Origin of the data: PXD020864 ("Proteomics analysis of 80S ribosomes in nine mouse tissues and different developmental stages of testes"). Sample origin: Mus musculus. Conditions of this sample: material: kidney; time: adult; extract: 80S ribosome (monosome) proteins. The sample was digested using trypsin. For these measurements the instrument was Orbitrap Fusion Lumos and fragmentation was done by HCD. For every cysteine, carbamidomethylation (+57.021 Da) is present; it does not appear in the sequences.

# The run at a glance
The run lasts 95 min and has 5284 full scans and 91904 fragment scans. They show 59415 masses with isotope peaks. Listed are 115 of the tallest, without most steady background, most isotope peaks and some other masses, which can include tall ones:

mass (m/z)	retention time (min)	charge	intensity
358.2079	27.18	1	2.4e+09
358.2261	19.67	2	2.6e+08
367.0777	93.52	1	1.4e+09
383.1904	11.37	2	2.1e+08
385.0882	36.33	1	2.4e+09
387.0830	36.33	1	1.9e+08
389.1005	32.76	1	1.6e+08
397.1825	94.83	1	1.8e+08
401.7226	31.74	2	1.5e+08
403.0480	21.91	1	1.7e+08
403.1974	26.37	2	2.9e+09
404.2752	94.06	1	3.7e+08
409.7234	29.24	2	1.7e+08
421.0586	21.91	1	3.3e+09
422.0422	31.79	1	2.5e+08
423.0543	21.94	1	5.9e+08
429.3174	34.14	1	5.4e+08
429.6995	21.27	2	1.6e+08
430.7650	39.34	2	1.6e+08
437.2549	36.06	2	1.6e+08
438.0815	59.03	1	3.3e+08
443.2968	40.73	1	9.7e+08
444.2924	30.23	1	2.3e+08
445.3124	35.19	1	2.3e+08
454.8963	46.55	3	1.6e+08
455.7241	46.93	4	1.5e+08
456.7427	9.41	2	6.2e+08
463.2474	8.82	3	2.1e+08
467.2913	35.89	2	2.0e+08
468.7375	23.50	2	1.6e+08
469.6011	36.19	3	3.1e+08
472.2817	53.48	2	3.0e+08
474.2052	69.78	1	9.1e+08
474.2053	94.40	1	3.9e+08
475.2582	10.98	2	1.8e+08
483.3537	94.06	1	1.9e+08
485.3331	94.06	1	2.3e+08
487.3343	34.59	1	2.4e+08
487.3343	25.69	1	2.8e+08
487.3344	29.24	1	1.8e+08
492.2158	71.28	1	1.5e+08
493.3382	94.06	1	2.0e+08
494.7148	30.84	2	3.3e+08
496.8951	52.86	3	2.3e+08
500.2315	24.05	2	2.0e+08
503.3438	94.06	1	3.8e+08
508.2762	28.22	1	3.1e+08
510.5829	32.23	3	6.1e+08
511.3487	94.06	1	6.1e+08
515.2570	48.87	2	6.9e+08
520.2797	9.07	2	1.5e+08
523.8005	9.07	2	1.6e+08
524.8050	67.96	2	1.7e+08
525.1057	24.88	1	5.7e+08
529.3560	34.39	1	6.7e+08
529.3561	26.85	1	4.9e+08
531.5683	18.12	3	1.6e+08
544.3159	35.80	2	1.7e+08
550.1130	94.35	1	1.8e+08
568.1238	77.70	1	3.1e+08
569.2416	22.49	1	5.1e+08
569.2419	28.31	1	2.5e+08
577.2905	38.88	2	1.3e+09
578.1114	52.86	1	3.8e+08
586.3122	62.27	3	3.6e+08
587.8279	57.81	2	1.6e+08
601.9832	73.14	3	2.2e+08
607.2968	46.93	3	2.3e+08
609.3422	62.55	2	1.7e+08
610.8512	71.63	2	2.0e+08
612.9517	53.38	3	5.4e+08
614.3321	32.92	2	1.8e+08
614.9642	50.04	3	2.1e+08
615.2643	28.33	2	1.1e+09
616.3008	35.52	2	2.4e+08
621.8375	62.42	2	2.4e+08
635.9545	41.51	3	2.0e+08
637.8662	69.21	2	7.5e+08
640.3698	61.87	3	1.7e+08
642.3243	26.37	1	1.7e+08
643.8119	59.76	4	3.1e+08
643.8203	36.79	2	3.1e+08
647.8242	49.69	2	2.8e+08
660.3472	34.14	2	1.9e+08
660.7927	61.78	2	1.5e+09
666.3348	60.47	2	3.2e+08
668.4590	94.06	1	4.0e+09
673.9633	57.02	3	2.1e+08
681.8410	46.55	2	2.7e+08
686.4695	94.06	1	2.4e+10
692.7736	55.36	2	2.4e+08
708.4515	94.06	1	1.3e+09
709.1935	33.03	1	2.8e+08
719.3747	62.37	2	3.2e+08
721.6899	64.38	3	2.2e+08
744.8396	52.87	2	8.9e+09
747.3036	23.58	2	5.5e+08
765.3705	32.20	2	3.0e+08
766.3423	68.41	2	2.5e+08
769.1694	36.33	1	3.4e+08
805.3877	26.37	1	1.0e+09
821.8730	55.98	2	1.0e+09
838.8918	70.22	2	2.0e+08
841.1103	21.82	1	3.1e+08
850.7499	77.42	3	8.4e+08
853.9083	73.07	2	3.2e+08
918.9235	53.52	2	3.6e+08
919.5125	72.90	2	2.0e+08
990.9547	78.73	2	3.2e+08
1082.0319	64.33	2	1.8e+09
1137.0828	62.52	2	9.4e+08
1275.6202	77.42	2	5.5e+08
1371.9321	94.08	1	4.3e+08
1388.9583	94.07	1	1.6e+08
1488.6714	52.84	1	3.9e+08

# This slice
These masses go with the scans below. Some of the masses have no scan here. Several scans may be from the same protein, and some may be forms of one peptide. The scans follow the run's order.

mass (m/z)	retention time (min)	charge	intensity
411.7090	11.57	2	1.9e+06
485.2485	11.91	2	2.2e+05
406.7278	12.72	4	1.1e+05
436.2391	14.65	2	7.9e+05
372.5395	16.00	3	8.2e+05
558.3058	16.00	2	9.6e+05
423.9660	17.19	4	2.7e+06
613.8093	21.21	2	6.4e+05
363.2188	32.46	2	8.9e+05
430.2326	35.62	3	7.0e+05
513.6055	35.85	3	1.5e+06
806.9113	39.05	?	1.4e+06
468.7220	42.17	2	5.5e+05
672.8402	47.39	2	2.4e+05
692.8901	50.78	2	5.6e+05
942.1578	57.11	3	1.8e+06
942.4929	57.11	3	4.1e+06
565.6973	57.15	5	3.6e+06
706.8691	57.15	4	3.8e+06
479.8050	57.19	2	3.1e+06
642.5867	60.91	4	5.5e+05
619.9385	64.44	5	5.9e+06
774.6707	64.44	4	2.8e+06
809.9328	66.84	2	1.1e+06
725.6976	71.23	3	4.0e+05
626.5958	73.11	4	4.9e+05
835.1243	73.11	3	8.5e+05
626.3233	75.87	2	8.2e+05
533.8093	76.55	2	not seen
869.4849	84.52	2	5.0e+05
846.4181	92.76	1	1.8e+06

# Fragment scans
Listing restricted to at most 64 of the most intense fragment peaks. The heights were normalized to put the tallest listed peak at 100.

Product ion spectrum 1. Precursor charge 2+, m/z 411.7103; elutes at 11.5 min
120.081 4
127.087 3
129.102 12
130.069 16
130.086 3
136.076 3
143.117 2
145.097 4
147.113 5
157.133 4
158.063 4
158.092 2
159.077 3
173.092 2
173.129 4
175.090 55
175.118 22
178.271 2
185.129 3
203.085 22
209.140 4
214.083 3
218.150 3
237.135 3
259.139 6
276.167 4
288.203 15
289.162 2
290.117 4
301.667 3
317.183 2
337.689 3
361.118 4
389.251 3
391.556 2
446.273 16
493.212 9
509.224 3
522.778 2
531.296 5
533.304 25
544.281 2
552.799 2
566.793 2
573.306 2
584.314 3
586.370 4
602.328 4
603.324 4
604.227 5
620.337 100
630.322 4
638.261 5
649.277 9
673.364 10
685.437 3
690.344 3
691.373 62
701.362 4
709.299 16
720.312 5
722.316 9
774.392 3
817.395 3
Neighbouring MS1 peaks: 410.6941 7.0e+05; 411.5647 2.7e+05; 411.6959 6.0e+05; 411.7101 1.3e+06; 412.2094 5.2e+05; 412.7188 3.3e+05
Fragment ions: 620.337: y6; 691.373: y7; 175.090: a2; 533.304: y5; 175.118: y1; 203.085: b2; 446.273: y4; 673.364: y7-H2O; 259.139: y2-NH3; 276.167: y2; 602.328: y6-H2O; 290.117: b3; 389.251: y3; 301.667: y6-H2O^2; 159.077: internal AS; 158.092: y1-NH3
Candidates:
1. MASSGLTR (confidence 99%)

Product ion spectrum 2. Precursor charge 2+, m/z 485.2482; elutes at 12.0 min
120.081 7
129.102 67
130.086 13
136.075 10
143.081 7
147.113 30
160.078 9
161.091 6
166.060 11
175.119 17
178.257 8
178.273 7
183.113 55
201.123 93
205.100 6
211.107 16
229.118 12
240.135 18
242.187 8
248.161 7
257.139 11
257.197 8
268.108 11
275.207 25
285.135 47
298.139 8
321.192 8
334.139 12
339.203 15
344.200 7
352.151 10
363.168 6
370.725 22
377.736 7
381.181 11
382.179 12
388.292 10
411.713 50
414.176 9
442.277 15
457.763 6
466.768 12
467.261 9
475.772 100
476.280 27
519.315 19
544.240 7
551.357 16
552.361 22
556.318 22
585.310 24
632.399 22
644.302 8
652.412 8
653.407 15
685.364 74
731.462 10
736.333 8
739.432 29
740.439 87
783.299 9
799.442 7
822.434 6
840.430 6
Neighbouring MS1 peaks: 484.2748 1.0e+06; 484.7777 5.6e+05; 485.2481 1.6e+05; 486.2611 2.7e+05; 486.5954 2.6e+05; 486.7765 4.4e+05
Fragment ions: 685.364: y6; 411.713: y7^2; 285.135: b2; 556.318: y5; 175.119: y1; 442.277: y4; 257.139: a2; 414.176: b3; 120.081: Imm-F
Candidates:
1. FHENPGIR (confidence 99%)

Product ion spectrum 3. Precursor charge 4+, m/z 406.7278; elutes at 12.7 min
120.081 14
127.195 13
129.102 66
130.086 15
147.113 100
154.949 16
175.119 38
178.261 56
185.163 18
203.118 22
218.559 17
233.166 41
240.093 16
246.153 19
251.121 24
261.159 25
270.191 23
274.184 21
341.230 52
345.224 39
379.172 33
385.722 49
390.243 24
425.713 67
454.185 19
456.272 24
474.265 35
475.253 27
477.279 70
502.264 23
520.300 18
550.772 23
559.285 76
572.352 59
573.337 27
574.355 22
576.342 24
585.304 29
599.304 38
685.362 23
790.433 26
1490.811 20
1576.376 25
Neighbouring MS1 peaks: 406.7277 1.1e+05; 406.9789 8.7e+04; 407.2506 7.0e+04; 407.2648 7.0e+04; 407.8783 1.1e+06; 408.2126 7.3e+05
Fragment ions: 147.113: y1; 477.279: y4; 425.713: b8^2; 129.102: y1-H2O; 341.230: b3; 585.304: b5; 475.253: b9^2; 576.342: y5; 390.243: y3; 456.272: y8^2; 270.191: b2; 520.300: y10^2; 130.086: y1-NH3
Candidates:
1. RLAEDGAHVVVSSRK (confidence 99%)

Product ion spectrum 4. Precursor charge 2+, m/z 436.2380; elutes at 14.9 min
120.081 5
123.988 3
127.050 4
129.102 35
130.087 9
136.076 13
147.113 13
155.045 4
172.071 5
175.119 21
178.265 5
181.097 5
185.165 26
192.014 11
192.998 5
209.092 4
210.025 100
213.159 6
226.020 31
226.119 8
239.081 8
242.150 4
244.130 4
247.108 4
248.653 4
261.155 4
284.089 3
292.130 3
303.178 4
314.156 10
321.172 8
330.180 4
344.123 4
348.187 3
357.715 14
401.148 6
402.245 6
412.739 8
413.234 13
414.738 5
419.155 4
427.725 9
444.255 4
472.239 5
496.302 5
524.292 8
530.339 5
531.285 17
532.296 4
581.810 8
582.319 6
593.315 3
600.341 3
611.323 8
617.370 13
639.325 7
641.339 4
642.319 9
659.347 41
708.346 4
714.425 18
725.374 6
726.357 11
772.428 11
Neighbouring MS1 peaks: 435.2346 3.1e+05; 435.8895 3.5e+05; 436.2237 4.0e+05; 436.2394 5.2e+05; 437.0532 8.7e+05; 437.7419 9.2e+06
Fragment ions: 129.102: y1-H2O; 147.113: y1; 314.156: b2; 130.087: y1-NH3; 427.725: p-NH3^2; 611.323: b5; 524.292: b4; 725.374: b6; 261.155: y2; 708.346: b6-NH3; 244.130: y2-NH3; 330.180: y3-H2O; 348.187: y3; 593.315: b5-H2O
Candidates:
1. [+43.0058]-RNPLSNK (confidence 35%)

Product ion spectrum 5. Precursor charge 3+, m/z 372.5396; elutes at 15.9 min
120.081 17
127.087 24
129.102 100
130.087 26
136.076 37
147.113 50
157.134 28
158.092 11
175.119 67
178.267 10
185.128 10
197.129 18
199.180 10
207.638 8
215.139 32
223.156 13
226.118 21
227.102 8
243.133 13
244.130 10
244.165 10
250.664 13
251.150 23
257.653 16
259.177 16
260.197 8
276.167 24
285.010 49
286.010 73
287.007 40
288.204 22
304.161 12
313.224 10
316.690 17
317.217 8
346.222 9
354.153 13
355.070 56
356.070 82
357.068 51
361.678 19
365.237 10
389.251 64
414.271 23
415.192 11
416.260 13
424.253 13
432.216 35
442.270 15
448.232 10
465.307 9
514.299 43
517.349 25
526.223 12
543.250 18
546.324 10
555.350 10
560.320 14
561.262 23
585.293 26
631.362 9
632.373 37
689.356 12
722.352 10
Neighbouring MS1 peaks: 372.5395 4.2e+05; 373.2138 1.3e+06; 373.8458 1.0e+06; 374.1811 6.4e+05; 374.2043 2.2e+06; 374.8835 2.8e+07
Fragment ions: 175.119: y1; 432.216: y3; 414.271: a4; 561.262: y4; 543.250: y4-H2O; 442.270: b4; 424.253: b4-H2O; 304.161: y2; 415.192: y3-NH3; 158.092: y1-NH3; 313.224: b3; 555.350: b5
Candidates:
1. KALELEQER (confidence 90%)

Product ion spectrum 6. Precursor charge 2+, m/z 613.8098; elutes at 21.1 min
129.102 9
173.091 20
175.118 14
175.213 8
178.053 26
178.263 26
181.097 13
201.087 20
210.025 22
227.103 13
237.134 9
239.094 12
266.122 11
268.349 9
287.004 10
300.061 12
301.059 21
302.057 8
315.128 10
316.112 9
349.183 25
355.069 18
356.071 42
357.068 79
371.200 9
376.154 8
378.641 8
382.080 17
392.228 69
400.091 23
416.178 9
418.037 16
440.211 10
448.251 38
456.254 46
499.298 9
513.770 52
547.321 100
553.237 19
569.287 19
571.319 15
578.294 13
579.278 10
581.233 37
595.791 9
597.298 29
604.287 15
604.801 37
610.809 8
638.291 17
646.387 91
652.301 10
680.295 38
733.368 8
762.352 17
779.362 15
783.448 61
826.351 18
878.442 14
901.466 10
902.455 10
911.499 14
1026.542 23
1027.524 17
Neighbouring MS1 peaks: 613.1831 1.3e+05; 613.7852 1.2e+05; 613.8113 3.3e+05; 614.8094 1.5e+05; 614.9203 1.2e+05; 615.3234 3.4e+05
Fragment ions: 547.321: y5; 646.387: y6; 392.228: y7^2; 783.448: y7; 513.770: y10^2; 456.254: y9^2; 448.251: y4; 680.295: b7; 604.801: p-H2O^2; 581.233: b6; 349.183: y3; 1026.542: y10; 173.091: a2; 201.087: b2; 569.287: y11-H2O^2; 553.237: a6; 779.362: b8; 878.442: b9; 175.118: y1; 911.499: y9; 578.294: y11^2; 652.301: a7; 316.112: b3; 237.134: internal HV
Candidates:
1. AEDGAHVVVSSR (confidence 99%)

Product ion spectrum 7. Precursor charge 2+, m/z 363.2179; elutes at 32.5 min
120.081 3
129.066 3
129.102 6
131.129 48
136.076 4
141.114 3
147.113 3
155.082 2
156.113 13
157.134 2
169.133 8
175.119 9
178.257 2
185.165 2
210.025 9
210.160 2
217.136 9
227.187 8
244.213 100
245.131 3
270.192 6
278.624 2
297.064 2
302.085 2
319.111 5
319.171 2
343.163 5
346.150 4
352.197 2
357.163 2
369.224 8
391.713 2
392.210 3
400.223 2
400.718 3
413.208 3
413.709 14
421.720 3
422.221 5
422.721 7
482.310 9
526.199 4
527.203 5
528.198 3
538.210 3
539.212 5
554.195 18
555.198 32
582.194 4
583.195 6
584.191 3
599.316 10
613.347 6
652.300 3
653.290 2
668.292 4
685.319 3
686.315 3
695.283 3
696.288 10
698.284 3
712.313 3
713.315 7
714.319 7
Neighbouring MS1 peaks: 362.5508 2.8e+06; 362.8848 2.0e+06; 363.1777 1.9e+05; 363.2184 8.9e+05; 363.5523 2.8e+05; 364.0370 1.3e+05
Fragment ions: 175.119: y1; 482.310: y4; 369.224: y3; 129.102: a2; 352.197: y3-NH3
Candidates:
1. GVSLPPR (confidence 85%)

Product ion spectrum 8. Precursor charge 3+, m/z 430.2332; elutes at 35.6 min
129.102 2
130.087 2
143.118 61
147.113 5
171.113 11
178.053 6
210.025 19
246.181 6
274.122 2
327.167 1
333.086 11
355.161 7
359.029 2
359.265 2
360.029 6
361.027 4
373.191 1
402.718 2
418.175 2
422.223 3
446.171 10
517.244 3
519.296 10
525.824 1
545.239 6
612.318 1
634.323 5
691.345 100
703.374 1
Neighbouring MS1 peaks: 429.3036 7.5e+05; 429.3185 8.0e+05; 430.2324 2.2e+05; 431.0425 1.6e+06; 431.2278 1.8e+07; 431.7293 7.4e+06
Fragment ions: 703.374: y6
Candidates:
1. STGNLLDDAVKR (confidence 60%)

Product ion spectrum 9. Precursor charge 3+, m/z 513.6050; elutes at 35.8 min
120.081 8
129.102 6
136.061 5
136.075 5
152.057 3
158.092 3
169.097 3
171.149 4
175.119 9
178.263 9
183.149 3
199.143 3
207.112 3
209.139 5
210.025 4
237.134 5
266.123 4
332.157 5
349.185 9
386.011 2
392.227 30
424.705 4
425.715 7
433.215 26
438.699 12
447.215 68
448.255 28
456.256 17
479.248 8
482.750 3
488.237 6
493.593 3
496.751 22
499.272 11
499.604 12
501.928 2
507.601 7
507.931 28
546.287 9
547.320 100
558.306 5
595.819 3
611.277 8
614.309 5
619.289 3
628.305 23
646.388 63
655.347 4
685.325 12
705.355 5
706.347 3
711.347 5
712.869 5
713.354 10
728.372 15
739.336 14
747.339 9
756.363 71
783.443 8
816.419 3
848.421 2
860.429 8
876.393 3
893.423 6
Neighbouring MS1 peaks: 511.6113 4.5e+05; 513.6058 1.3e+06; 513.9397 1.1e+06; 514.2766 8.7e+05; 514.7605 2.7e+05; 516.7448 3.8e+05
Relative to scan 6, the neutral mass is about 312.19 Da heavier. Shared peaks include scan 6's y1, y3, y4, y5, y6, y7, y7^2 and y9^2. Shifted by that mass: that scan's b3 to 628.305 (b5 here), b6 to 893.423 (b8 here).
Fragment ions: 547.320: y5; 756.363: b7; 447.215: b8^2; 646.388: y6; 392.227: y7^2; 448.255: y4; 507.931: p-NH3^3; 628.305: b5; 496.751: b9^2; 456.256: y9^2; 728.372: a7; 739.336: b7-NH3; 438.699: b8-NH3^2; 685.325: b6; 175.119: y1; 546.287: b10^2; 349.185: y3; 783.443: y7; 611.277: b5-NH3; 507.601: p-H2O^3; 893.423: b8; 488.237: b9-NH3^2; 209.139: internal HV-CO; 332.157: y3-NH3; 237.134: internal HV; 266.123: internal GAH; 171.149: internal VV-CO; 158.092: y1-NH3; 199.143: internal VV; 595.819: b11^2; 876.393: b8-NH3
Candidates:
1. [+43.0058]-RLAEDGAHVVVSSR (confidence 70%)

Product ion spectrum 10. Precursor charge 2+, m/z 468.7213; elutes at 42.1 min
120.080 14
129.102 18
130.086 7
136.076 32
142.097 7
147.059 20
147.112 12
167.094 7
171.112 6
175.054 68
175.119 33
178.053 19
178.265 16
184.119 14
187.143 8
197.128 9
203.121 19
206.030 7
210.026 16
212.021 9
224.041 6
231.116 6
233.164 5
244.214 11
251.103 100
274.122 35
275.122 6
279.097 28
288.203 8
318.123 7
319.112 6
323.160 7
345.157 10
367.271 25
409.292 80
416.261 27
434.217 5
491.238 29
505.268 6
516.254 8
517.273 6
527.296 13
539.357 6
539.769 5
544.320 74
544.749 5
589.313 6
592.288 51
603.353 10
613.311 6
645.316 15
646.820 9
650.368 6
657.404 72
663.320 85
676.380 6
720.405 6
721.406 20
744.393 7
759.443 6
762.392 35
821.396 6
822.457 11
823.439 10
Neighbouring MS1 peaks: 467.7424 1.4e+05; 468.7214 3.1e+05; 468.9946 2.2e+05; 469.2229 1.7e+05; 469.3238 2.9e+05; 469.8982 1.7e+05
Fragment ions: 663.320: y6; 175.054: b1; 592.288: y5; 762.392: y7; 274.122: b2; 175.119: y1; 491.238: y4; 147.059: a1; 645.316: y6-H2O; 345.157: b3; 323.160: y6-H2O^2; 318.123: y2-NH3; 434.217: y3
Candidates:
1. [+43.0058]-MVATGVCR (confidence 90%)

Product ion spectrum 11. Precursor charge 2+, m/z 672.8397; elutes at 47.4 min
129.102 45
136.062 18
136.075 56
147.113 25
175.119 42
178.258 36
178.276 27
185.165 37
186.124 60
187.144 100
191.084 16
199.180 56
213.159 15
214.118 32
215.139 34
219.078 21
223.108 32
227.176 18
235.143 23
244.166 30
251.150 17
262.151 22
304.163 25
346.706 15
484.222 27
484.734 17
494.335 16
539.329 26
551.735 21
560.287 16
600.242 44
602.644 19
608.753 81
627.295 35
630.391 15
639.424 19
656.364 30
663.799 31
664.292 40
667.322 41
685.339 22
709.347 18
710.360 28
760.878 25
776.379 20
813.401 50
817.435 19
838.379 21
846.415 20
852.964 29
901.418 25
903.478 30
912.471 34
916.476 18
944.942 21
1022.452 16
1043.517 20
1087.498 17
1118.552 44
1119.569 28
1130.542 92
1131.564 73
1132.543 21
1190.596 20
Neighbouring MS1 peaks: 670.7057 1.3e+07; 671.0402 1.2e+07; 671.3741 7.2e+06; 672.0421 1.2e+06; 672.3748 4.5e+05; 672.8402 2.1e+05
Fragment ions: 187.144: a2; 1130.542: y10; 813.401: y7; 175.119: y1; 912.471: y8; 215.139: b2; 539.329: y5; 1043.517: y9
Candidates:
1. TISMVNCGPPLR (confidence 99%)

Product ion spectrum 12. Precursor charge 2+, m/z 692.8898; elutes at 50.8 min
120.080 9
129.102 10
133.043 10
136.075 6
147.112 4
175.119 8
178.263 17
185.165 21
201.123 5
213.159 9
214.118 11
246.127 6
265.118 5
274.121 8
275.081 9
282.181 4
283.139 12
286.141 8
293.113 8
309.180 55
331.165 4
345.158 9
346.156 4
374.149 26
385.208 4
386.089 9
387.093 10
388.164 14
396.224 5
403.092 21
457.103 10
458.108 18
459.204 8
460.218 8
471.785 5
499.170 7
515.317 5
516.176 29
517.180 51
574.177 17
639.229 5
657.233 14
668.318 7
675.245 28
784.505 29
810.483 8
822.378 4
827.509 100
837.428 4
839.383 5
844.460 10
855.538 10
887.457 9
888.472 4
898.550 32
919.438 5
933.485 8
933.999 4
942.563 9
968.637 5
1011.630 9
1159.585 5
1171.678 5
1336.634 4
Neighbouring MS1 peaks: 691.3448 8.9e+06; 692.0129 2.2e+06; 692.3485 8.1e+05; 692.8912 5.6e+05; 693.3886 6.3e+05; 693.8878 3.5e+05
Fragment ions: 827.509: y7; 898.550: y8; 374.149: b3; 388.164: internal NCL; 214.118: b2; 133.043: Imm-C(cam); 1011.630: y9; 345.158: internal CLA; 459.204: internal NCLA; 810.483: y7-NH3; 175.119: y1; 346.156: a3; 282.181: internal LAP
Candidates:
1. VNCLAPGLIK[+43.0058]TR (confidence 40%)

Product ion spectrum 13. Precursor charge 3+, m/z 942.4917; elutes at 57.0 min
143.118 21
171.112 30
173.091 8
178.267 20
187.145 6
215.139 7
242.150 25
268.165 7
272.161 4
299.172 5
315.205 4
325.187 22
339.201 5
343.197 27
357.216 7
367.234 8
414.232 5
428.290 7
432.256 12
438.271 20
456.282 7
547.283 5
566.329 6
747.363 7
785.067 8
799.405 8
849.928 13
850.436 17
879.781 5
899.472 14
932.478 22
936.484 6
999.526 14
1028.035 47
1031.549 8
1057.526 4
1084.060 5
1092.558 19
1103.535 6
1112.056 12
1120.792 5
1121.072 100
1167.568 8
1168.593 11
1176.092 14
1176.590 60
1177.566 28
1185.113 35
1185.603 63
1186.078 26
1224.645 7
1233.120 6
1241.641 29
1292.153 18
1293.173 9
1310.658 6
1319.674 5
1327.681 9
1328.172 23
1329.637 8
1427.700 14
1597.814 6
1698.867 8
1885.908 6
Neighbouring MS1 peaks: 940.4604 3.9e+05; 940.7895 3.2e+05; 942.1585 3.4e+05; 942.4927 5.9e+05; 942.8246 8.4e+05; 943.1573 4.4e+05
Fragment ions: 1121.072: y21^2; 1176.590: y22-NH3^2; 1028.035: y19^2; 171.112: b2; 1241.641: y23^2; 343.197: b4; 242.150: b3; 1328.172: y25^2 iso1; 932.478: y8; 325.187: b4-H2O; 143.118: a2; 438.271: b5-H2O; 1092.558: y20^2; 1292.153: y24^2; 850.436: y15^2 iso1; 999.526: y18^2; 1427.700: y12; 899.472: y16^2; 1176.092: y22-H2O^2; 849.928: y15^2; 432.256: y3; 1112.056: y21-H2O^2; 1327.681: y25^2; 173.091: internal AT; 799.405: y14^2; 1698.867: y15; 1031.549: y9; 456.282: b5; 747.363: y6; 428.290: a5; 215.139: internal TL; 187.145: internal TL-CO; 936.484: p-NH3^3; 566.329: b6-H2O; 1233.120: y23-NH3^2; 1597.814: y14; 299.172: internal LQG; 414.232: internal ATLQ; 547.283: y4; 315.205: a4; 272.161: internal VAT
Candidates:
1. AVATLQGEGLSVTGIVCHVGKAEDREK via the M+1 peak (confidence 99%)

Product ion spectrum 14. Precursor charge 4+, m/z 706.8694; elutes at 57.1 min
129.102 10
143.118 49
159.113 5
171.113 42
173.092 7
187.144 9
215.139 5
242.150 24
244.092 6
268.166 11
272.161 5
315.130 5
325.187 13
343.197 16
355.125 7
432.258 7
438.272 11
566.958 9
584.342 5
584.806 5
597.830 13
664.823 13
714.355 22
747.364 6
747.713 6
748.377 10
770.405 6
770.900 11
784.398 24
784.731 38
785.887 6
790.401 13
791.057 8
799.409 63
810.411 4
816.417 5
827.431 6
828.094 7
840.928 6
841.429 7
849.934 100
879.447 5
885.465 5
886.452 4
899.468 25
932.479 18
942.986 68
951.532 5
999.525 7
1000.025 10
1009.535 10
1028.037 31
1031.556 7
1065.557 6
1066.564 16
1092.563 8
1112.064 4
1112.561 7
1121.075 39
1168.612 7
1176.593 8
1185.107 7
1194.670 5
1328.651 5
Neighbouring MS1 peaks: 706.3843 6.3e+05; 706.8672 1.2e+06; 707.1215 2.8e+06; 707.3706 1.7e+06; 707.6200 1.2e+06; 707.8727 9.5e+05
Fragment ions: 849.934: y15^2; 942.986: y17^2; 799.409: y14^2; 143.118: a2; 171.113: b2; 1121.075: y21^2; 1028.037: y19^2; 899.468: y16^2; 242.150: b3; 714.355: y12^2; 932.479: y8; 343.197: b4; 1066.564: b22-NH3^2; 664.823: y11^2; 790.401: y22^3; 325.187: b4-H2O; 438.272: b5-H2O; 770.900: y13^2; 129.102: y1-H2O; 1000.025: y18^2 iso1; 1009.535: b11-H2O; 566.958: y15^3; 187.144: internal TL-CO; 1176.593: y22-NH3^2; 1092.563: y20^2; 173.092: internal AT; 999.525: y18^2; 1185.107: y22^2; 432.258: y3; 1031.556: y9; 1168.612: y10; 841.429: y15-NH3^2; 1112.561: y21-NH3^2; 828.094: y23^3; 747.364: y6; 827.431: b9; 747.713: y21^3; 244.092: internal GEG; 770.405: b8; 840.928: y15-H2O^2; 584.342: b6; 272.161: internal VAT; 215.139: internal TL; 885.465: y25^3; 1328.651: y11; 584.806: y10^2; 315.130: internal QGE; 1112.064: y21-H2O^2
Candidates:
1. AVATLQGEGLSVTGIVCHVGKAEDREK (confidence 99%)

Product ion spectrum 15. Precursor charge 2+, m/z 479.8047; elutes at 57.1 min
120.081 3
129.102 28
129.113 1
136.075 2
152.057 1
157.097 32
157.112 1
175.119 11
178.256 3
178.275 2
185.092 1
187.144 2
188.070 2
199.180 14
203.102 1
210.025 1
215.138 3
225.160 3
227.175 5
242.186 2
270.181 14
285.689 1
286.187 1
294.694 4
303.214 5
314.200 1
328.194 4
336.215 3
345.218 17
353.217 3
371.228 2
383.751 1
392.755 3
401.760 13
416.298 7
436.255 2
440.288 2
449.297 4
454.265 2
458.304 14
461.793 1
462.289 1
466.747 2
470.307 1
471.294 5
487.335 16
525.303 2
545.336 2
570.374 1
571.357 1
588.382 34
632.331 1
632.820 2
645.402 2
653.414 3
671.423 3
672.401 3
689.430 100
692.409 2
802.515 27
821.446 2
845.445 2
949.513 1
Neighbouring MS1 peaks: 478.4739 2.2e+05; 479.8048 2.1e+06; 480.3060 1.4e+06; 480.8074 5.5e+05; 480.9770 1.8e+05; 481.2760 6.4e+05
Fragment ions: 689.430: y6; 588.382: y5; 157.097: b1; 129.102: a1; 802.515: y7; 345.218: y6^2; 487.335: y4; 270.181: b2; 401.760: y7^2; 175.119: y1; 416.298: y3; 471.294: p-NH3^2; 303.214: y2; 294.694: y5^2; 336.215: y6-H2O^2; 671.423: y6-H2O; 353.217: b3-H2O; 672.401: y6-NH3; 215.138: internal IT; 454.265: b4-H2O; 371.228: b3; 242.186: a2; 187.144: internal IT-CO; 525.303: b5-H2O; 185.092: internal TT-H2O; 286.187: y2-NH3; 129.113: Imm-R; 285.689: y5-H2O^2; 203.102: internal TT; 571.357: y5-NH3; 570.374: y5-H2O; 470.307: y4-NH3
Candidates:
1. [+43.0058]-LITTALKR (confidence 85%)

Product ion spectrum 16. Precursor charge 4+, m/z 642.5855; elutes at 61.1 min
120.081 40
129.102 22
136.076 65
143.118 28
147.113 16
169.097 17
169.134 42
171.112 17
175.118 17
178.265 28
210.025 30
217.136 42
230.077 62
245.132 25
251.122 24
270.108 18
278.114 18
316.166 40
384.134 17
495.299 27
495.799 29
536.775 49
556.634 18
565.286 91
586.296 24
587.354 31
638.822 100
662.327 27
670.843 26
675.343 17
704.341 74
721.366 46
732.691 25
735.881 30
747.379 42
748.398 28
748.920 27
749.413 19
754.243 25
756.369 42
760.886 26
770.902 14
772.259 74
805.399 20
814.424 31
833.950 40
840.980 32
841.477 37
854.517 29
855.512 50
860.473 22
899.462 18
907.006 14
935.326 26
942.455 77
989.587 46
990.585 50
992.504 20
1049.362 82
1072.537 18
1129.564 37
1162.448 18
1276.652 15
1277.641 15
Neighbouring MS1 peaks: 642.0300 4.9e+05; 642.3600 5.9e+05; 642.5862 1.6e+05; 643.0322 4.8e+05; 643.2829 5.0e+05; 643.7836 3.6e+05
Relative to scan 14, the neutral mass is about 257.14 Da lighter. Shared peaks include that scan's b2. Shifted by that mass, divided by the ion's charge: that scan's y3 to 175.118 (y1 here), y8 to 675.343 (y6 here), y14^2 to 670.843 (y12^2 here), y15^2 to 721.366 (y13^2 here), y16^2 to 770.902 (y14^2 here).
Fragment ions: 721.366: y13^2; 814.424: y15^2; 143.118: a2; 662.327: y12-NH3^2; 670.843: y12^2; 805.399: y15-H2O^2; 992.504: y19^2; 899.462: y17^2; 171.112: b2; 675.343: y6; 175.118: y1; 770.902: y14^2
Candidates:
1. AVATLQGEGLSVTGIVCHVGKAEDR (confidence 90%)

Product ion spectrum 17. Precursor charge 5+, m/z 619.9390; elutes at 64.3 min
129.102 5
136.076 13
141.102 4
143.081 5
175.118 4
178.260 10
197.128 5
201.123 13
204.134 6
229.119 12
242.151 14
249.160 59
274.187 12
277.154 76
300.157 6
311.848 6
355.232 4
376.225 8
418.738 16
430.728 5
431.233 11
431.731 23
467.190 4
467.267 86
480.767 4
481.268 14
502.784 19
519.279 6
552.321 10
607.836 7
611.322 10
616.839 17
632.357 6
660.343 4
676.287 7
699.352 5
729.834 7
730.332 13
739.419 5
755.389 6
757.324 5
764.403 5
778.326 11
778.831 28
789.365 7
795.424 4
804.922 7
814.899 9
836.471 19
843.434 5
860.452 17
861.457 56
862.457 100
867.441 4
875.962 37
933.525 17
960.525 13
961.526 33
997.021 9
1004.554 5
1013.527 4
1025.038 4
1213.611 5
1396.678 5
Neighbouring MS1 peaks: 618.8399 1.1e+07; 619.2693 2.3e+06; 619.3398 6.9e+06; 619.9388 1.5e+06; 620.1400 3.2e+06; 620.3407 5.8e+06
Fragment ions: 467.267: y8^2; 875.962: b15^2; 502.784: y9^2; 836.471: y7; 616.839: y11^2; 933.525: y8; 418.738: y7^2; 242.151: b3; 274.187: y2; 611.322: y5; 552.321: y10^2; 997.021: b17^2; 607.836: y11-H2O^2; 300.157: internal EVA; 311.848: y8^3; 1004.554: y9; 143.081: b2; 843.434: y15-NH3^2; 739.419: y6; 867.441: b15-NH3^2; 795.424: y14^2; 175.118: y1; 355.232: b4; 660.343: internal PPKAHE
Candidates:
1. AAVLWELHKPFTIEDIEVAPPKAHEVR (confidence 99%)

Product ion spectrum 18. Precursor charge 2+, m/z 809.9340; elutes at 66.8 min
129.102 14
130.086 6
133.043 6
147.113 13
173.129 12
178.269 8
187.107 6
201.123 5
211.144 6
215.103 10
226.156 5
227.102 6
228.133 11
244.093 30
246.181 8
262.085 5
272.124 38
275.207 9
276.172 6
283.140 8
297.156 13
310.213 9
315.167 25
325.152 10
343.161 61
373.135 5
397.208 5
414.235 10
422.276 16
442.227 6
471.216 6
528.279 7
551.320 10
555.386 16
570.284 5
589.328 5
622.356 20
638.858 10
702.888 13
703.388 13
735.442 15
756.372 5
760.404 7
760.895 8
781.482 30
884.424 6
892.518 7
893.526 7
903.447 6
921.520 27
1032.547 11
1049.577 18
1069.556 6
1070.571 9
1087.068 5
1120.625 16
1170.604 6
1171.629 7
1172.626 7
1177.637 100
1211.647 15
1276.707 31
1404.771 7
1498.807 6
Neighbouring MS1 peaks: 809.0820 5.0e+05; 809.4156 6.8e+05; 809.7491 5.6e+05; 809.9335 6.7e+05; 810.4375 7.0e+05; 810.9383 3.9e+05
Fragment ions: 1177.637: y11; 343.161: b3; 1276.707: y12; 244.093: b2; 315.167: a3; 1049.577: y10; 129.102: y1-H2O; 147.113: y1; 1032.547: y10-NH3; 638.858: y12^2; 325.152: b3-H2O; 414.235: a4; 442.227: b4; 130.086: y1-NH3; 589.328: y11^2; 570.284: b5
Candidates:
1. ENVVQSVTSVAEKTK (confidence 90%)

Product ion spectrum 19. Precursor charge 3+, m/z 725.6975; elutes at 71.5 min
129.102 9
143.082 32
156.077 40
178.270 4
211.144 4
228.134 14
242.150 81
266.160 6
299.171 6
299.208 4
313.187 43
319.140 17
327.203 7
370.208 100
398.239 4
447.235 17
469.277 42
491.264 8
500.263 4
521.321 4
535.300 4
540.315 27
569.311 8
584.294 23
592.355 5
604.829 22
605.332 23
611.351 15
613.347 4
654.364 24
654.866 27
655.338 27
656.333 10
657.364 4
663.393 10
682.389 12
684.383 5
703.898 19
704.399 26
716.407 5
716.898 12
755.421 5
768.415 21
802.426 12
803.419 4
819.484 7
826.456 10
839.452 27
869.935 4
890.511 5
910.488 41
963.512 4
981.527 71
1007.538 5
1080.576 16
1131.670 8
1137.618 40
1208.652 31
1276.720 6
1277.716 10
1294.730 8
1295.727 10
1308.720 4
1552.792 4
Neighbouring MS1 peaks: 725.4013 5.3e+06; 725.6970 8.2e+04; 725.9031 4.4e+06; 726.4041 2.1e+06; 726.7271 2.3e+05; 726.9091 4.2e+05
Fragment ions: none made
Candidates: no peptide assigned

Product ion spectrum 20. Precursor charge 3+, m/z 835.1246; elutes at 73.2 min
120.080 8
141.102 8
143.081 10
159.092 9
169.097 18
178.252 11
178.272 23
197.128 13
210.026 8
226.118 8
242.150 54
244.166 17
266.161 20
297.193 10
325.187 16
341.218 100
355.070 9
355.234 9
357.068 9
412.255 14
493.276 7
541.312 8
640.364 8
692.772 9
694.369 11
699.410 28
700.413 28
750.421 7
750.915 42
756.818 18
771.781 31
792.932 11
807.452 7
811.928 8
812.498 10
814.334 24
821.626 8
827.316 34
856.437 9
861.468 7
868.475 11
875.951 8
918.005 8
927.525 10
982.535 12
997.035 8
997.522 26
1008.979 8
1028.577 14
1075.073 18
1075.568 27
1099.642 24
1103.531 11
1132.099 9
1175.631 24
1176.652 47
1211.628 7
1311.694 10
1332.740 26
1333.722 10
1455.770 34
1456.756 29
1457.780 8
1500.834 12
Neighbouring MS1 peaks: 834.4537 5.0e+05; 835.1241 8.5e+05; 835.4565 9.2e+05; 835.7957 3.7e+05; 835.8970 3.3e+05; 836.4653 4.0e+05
Relative to scan 17, the neutral mass is about 592.31 Da lighter. Recurring here: scan 17's b2, b3, b4, b15^2 and b17^2. Shifted by that mass: scan 17's y7 to 244.166 (y2 here), y8 to 341.218 (y3 here), y9 to 412.255 (y4 here).
Fragment ions: 341.218: y3; 242.150: b3; 1455.770: y13; 1075.568: y18^2 iso1; 997.522: y9; 1075.073: y18^2; 244.166: y2; 412.255: y4; 868.475: y8; 143.081: b2; 159.092: Imm-W; 355.234: b4; 875.951: b15^2; 120.080: Imm-F; 640.364: y6; 997.035: b17^2; 541.312: b5
Candidates:
1. AAVLWELHKPFTIEDIEVAPPK (confidence 99%)

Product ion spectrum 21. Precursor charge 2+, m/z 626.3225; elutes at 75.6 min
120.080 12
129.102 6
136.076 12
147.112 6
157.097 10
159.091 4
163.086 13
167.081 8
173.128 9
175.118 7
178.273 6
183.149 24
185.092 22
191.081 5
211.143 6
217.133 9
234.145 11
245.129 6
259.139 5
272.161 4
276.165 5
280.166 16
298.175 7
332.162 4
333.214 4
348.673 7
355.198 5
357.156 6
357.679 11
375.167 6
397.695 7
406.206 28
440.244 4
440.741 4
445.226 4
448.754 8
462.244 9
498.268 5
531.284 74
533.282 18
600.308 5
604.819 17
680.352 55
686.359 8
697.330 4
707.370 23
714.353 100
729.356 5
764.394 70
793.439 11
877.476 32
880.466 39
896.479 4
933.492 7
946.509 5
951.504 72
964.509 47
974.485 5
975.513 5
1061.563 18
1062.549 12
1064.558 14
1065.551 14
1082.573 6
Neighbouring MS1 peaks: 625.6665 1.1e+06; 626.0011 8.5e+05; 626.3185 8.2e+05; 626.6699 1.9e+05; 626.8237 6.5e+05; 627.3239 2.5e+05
Fragment ions: 531.284: y10^2; 764.394: y7; 964.509: y9; 877.476: y8; 707.370: y6; 1061.563: y10; 280.166: internal PSL-H2O; 163.086: a1; 120.080: Imm-F; 136.076: Imm-Y; 234.145: y2; 298.175: internal PSL; 357.156: b3-H2O; 375.167: b3; 129.102: y1-H2O; 147.112: y1; 355.198: internal PSLG; 191.081: b1; 333.214: y3
Candidates:
1. [+43.0058]-FPSLGPYNVSK (confidence 85%)

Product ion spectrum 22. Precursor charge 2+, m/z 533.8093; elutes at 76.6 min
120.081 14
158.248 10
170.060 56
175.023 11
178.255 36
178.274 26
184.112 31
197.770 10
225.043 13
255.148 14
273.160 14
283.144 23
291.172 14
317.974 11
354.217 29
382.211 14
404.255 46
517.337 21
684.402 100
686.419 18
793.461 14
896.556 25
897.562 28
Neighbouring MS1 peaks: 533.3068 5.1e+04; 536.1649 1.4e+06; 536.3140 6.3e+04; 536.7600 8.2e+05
Fragment ions: 120.081: Imm-F; 273.160: b3; 255.148: b3-H2O; 793.461: y6
Candidates:
1. SGKTLKEFR via the M+1 peak (confidence 25%)

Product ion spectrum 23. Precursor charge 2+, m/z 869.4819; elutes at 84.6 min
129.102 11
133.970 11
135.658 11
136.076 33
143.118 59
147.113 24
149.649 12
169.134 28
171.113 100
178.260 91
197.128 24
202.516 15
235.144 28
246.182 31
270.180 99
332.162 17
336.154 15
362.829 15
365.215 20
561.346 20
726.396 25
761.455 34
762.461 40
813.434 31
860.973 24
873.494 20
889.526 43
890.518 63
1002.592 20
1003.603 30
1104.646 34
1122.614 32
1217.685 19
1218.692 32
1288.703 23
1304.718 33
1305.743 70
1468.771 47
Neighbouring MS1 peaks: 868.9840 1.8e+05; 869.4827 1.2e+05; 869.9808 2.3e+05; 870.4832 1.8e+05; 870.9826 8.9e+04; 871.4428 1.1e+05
Fragment ions: 171.113: b2; 270.180: b3; 143.118: a2; 889.526: y8; 762.461: y7 iso1; 761.455: y7; 1304.718: y12; 136.076: Imm-Y; 1218.692: y11 iso1; 246.182: y2; 1003.603: y9 iso1; 147.113: y1; 561.346: y5; 1002.592: y9; 1217.685: y11; 332.162: internal SIM; 129.102: y1-H2O
Candidates:
1. AVVYSNTIQSIMAIVK via the M+1 peak (confidence 90%)

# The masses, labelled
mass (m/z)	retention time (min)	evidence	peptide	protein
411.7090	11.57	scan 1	MASSGLTR	Dhrs4
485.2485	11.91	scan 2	FHENPGIR	Exoc3l2
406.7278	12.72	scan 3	RLAEDGAHVVVSSRK	Dhrs4
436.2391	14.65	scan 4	[+43.0058]-RNPLSNK (only a guess)	Dhrs4, if the peptide is right
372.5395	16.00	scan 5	KALELEQER	Rdx
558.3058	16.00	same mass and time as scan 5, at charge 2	KALELEQER	Rdx
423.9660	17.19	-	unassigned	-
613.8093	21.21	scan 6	AEDGAHVVVSSR	Dhrs4
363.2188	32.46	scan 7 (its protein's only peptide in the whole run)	GVSLPPR	Slc24a5 (rests on one peptide)
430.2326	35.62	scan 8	STGNLLDDAVKR (uncertain)	Gas2, if the peptide is right
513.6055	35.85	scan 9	[+43.0058]-RLAEDGAHVVVSSR (uncertain)	Dhrs4, if the peptide is right
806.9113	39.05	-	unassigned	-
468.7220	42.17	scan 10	[+43.0058]-MVATGVCR	Adh1
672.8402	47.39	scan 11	TISMVNCGPPLR	Exoc3l2
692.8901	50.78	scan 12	VNCLAPGLIK[+43.0058]TR (only a guess)	Dhrs4, if the peptide is right
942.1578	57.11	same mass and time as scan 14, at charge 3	AVATLQGEGLSVTGIVCHVGKAEDREK	Dhrs4
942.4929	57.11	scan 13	AVATLQGEGLSVTGIVCHVGKAEDREK via the M+1 peak	Dhrs4
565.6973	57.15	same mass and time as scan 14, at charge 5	AVATLQGEGLSVTGIVCHVGKAEDREK	Dhrs4
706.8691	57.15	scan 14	AVATLQGEGLSVTGIVCHVGKAEDREK	Dhrs4
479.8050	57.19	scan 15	[+43.0058]-LITTALKR	Dhrs4
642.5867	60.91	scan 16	AVATLQGEGLSVTGIVCHVGKAEDR	Dhrs4
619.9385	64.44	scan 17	AAVLWELHKPFTIEDIEVAPPKAHEVR	Adh1
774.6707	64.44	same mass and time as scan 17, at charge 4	AAVLWELHKPFTIEDIEVAPPKAHEVR	Adh1
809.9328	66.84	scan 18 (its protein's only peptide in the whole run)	ENVVQSVTSVAEKTK	Sncg (rests on one peptide)
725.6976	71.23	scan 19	unassigned	-
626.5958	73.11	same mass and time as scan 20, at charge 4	AAVLWELHKPFTIEDIEVAPPK	Adh1
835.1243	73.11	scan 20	AAVLWELHKPFTIEDIEVAPPK	Adh1
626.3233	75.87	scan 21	[+43.0058]-FPSLGPYNVSK	Dhrs4
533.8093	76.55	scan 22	SGKTLKEFR via the M+1 peak (only a guess)	Smu1, if the peptide is right
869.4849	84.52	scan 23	AVVYSNTIQSIMAIVK via the M+1 peak	Gnai2
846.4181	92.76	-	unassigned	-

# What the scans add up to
- Scans 1, 3, 6, 13, 14, 15, 16 and 21: 7 peptides of Dehydrogenase/reductase SDR family member 4 (Dhrs4, Q99LB2). These scans cover residues 20-27, 52-66, 73-107 and 177-187 of its 279 residues. Scans 4, 9 and 12 may belong here too.
- Scans 2 and 11: 2 peptides of Exocyst complex component 3-like 2 (Exoc3l2, D3YUP5). These scans cover residues 485-492 and 503-514 of its 789 residues.
- Scans 10, 17 and 20: 3 peptides of Alcohol dehydrogenase 1 (Adh1, P00329). These scans cover residues 12-38 and 41-48 of its 375 residues.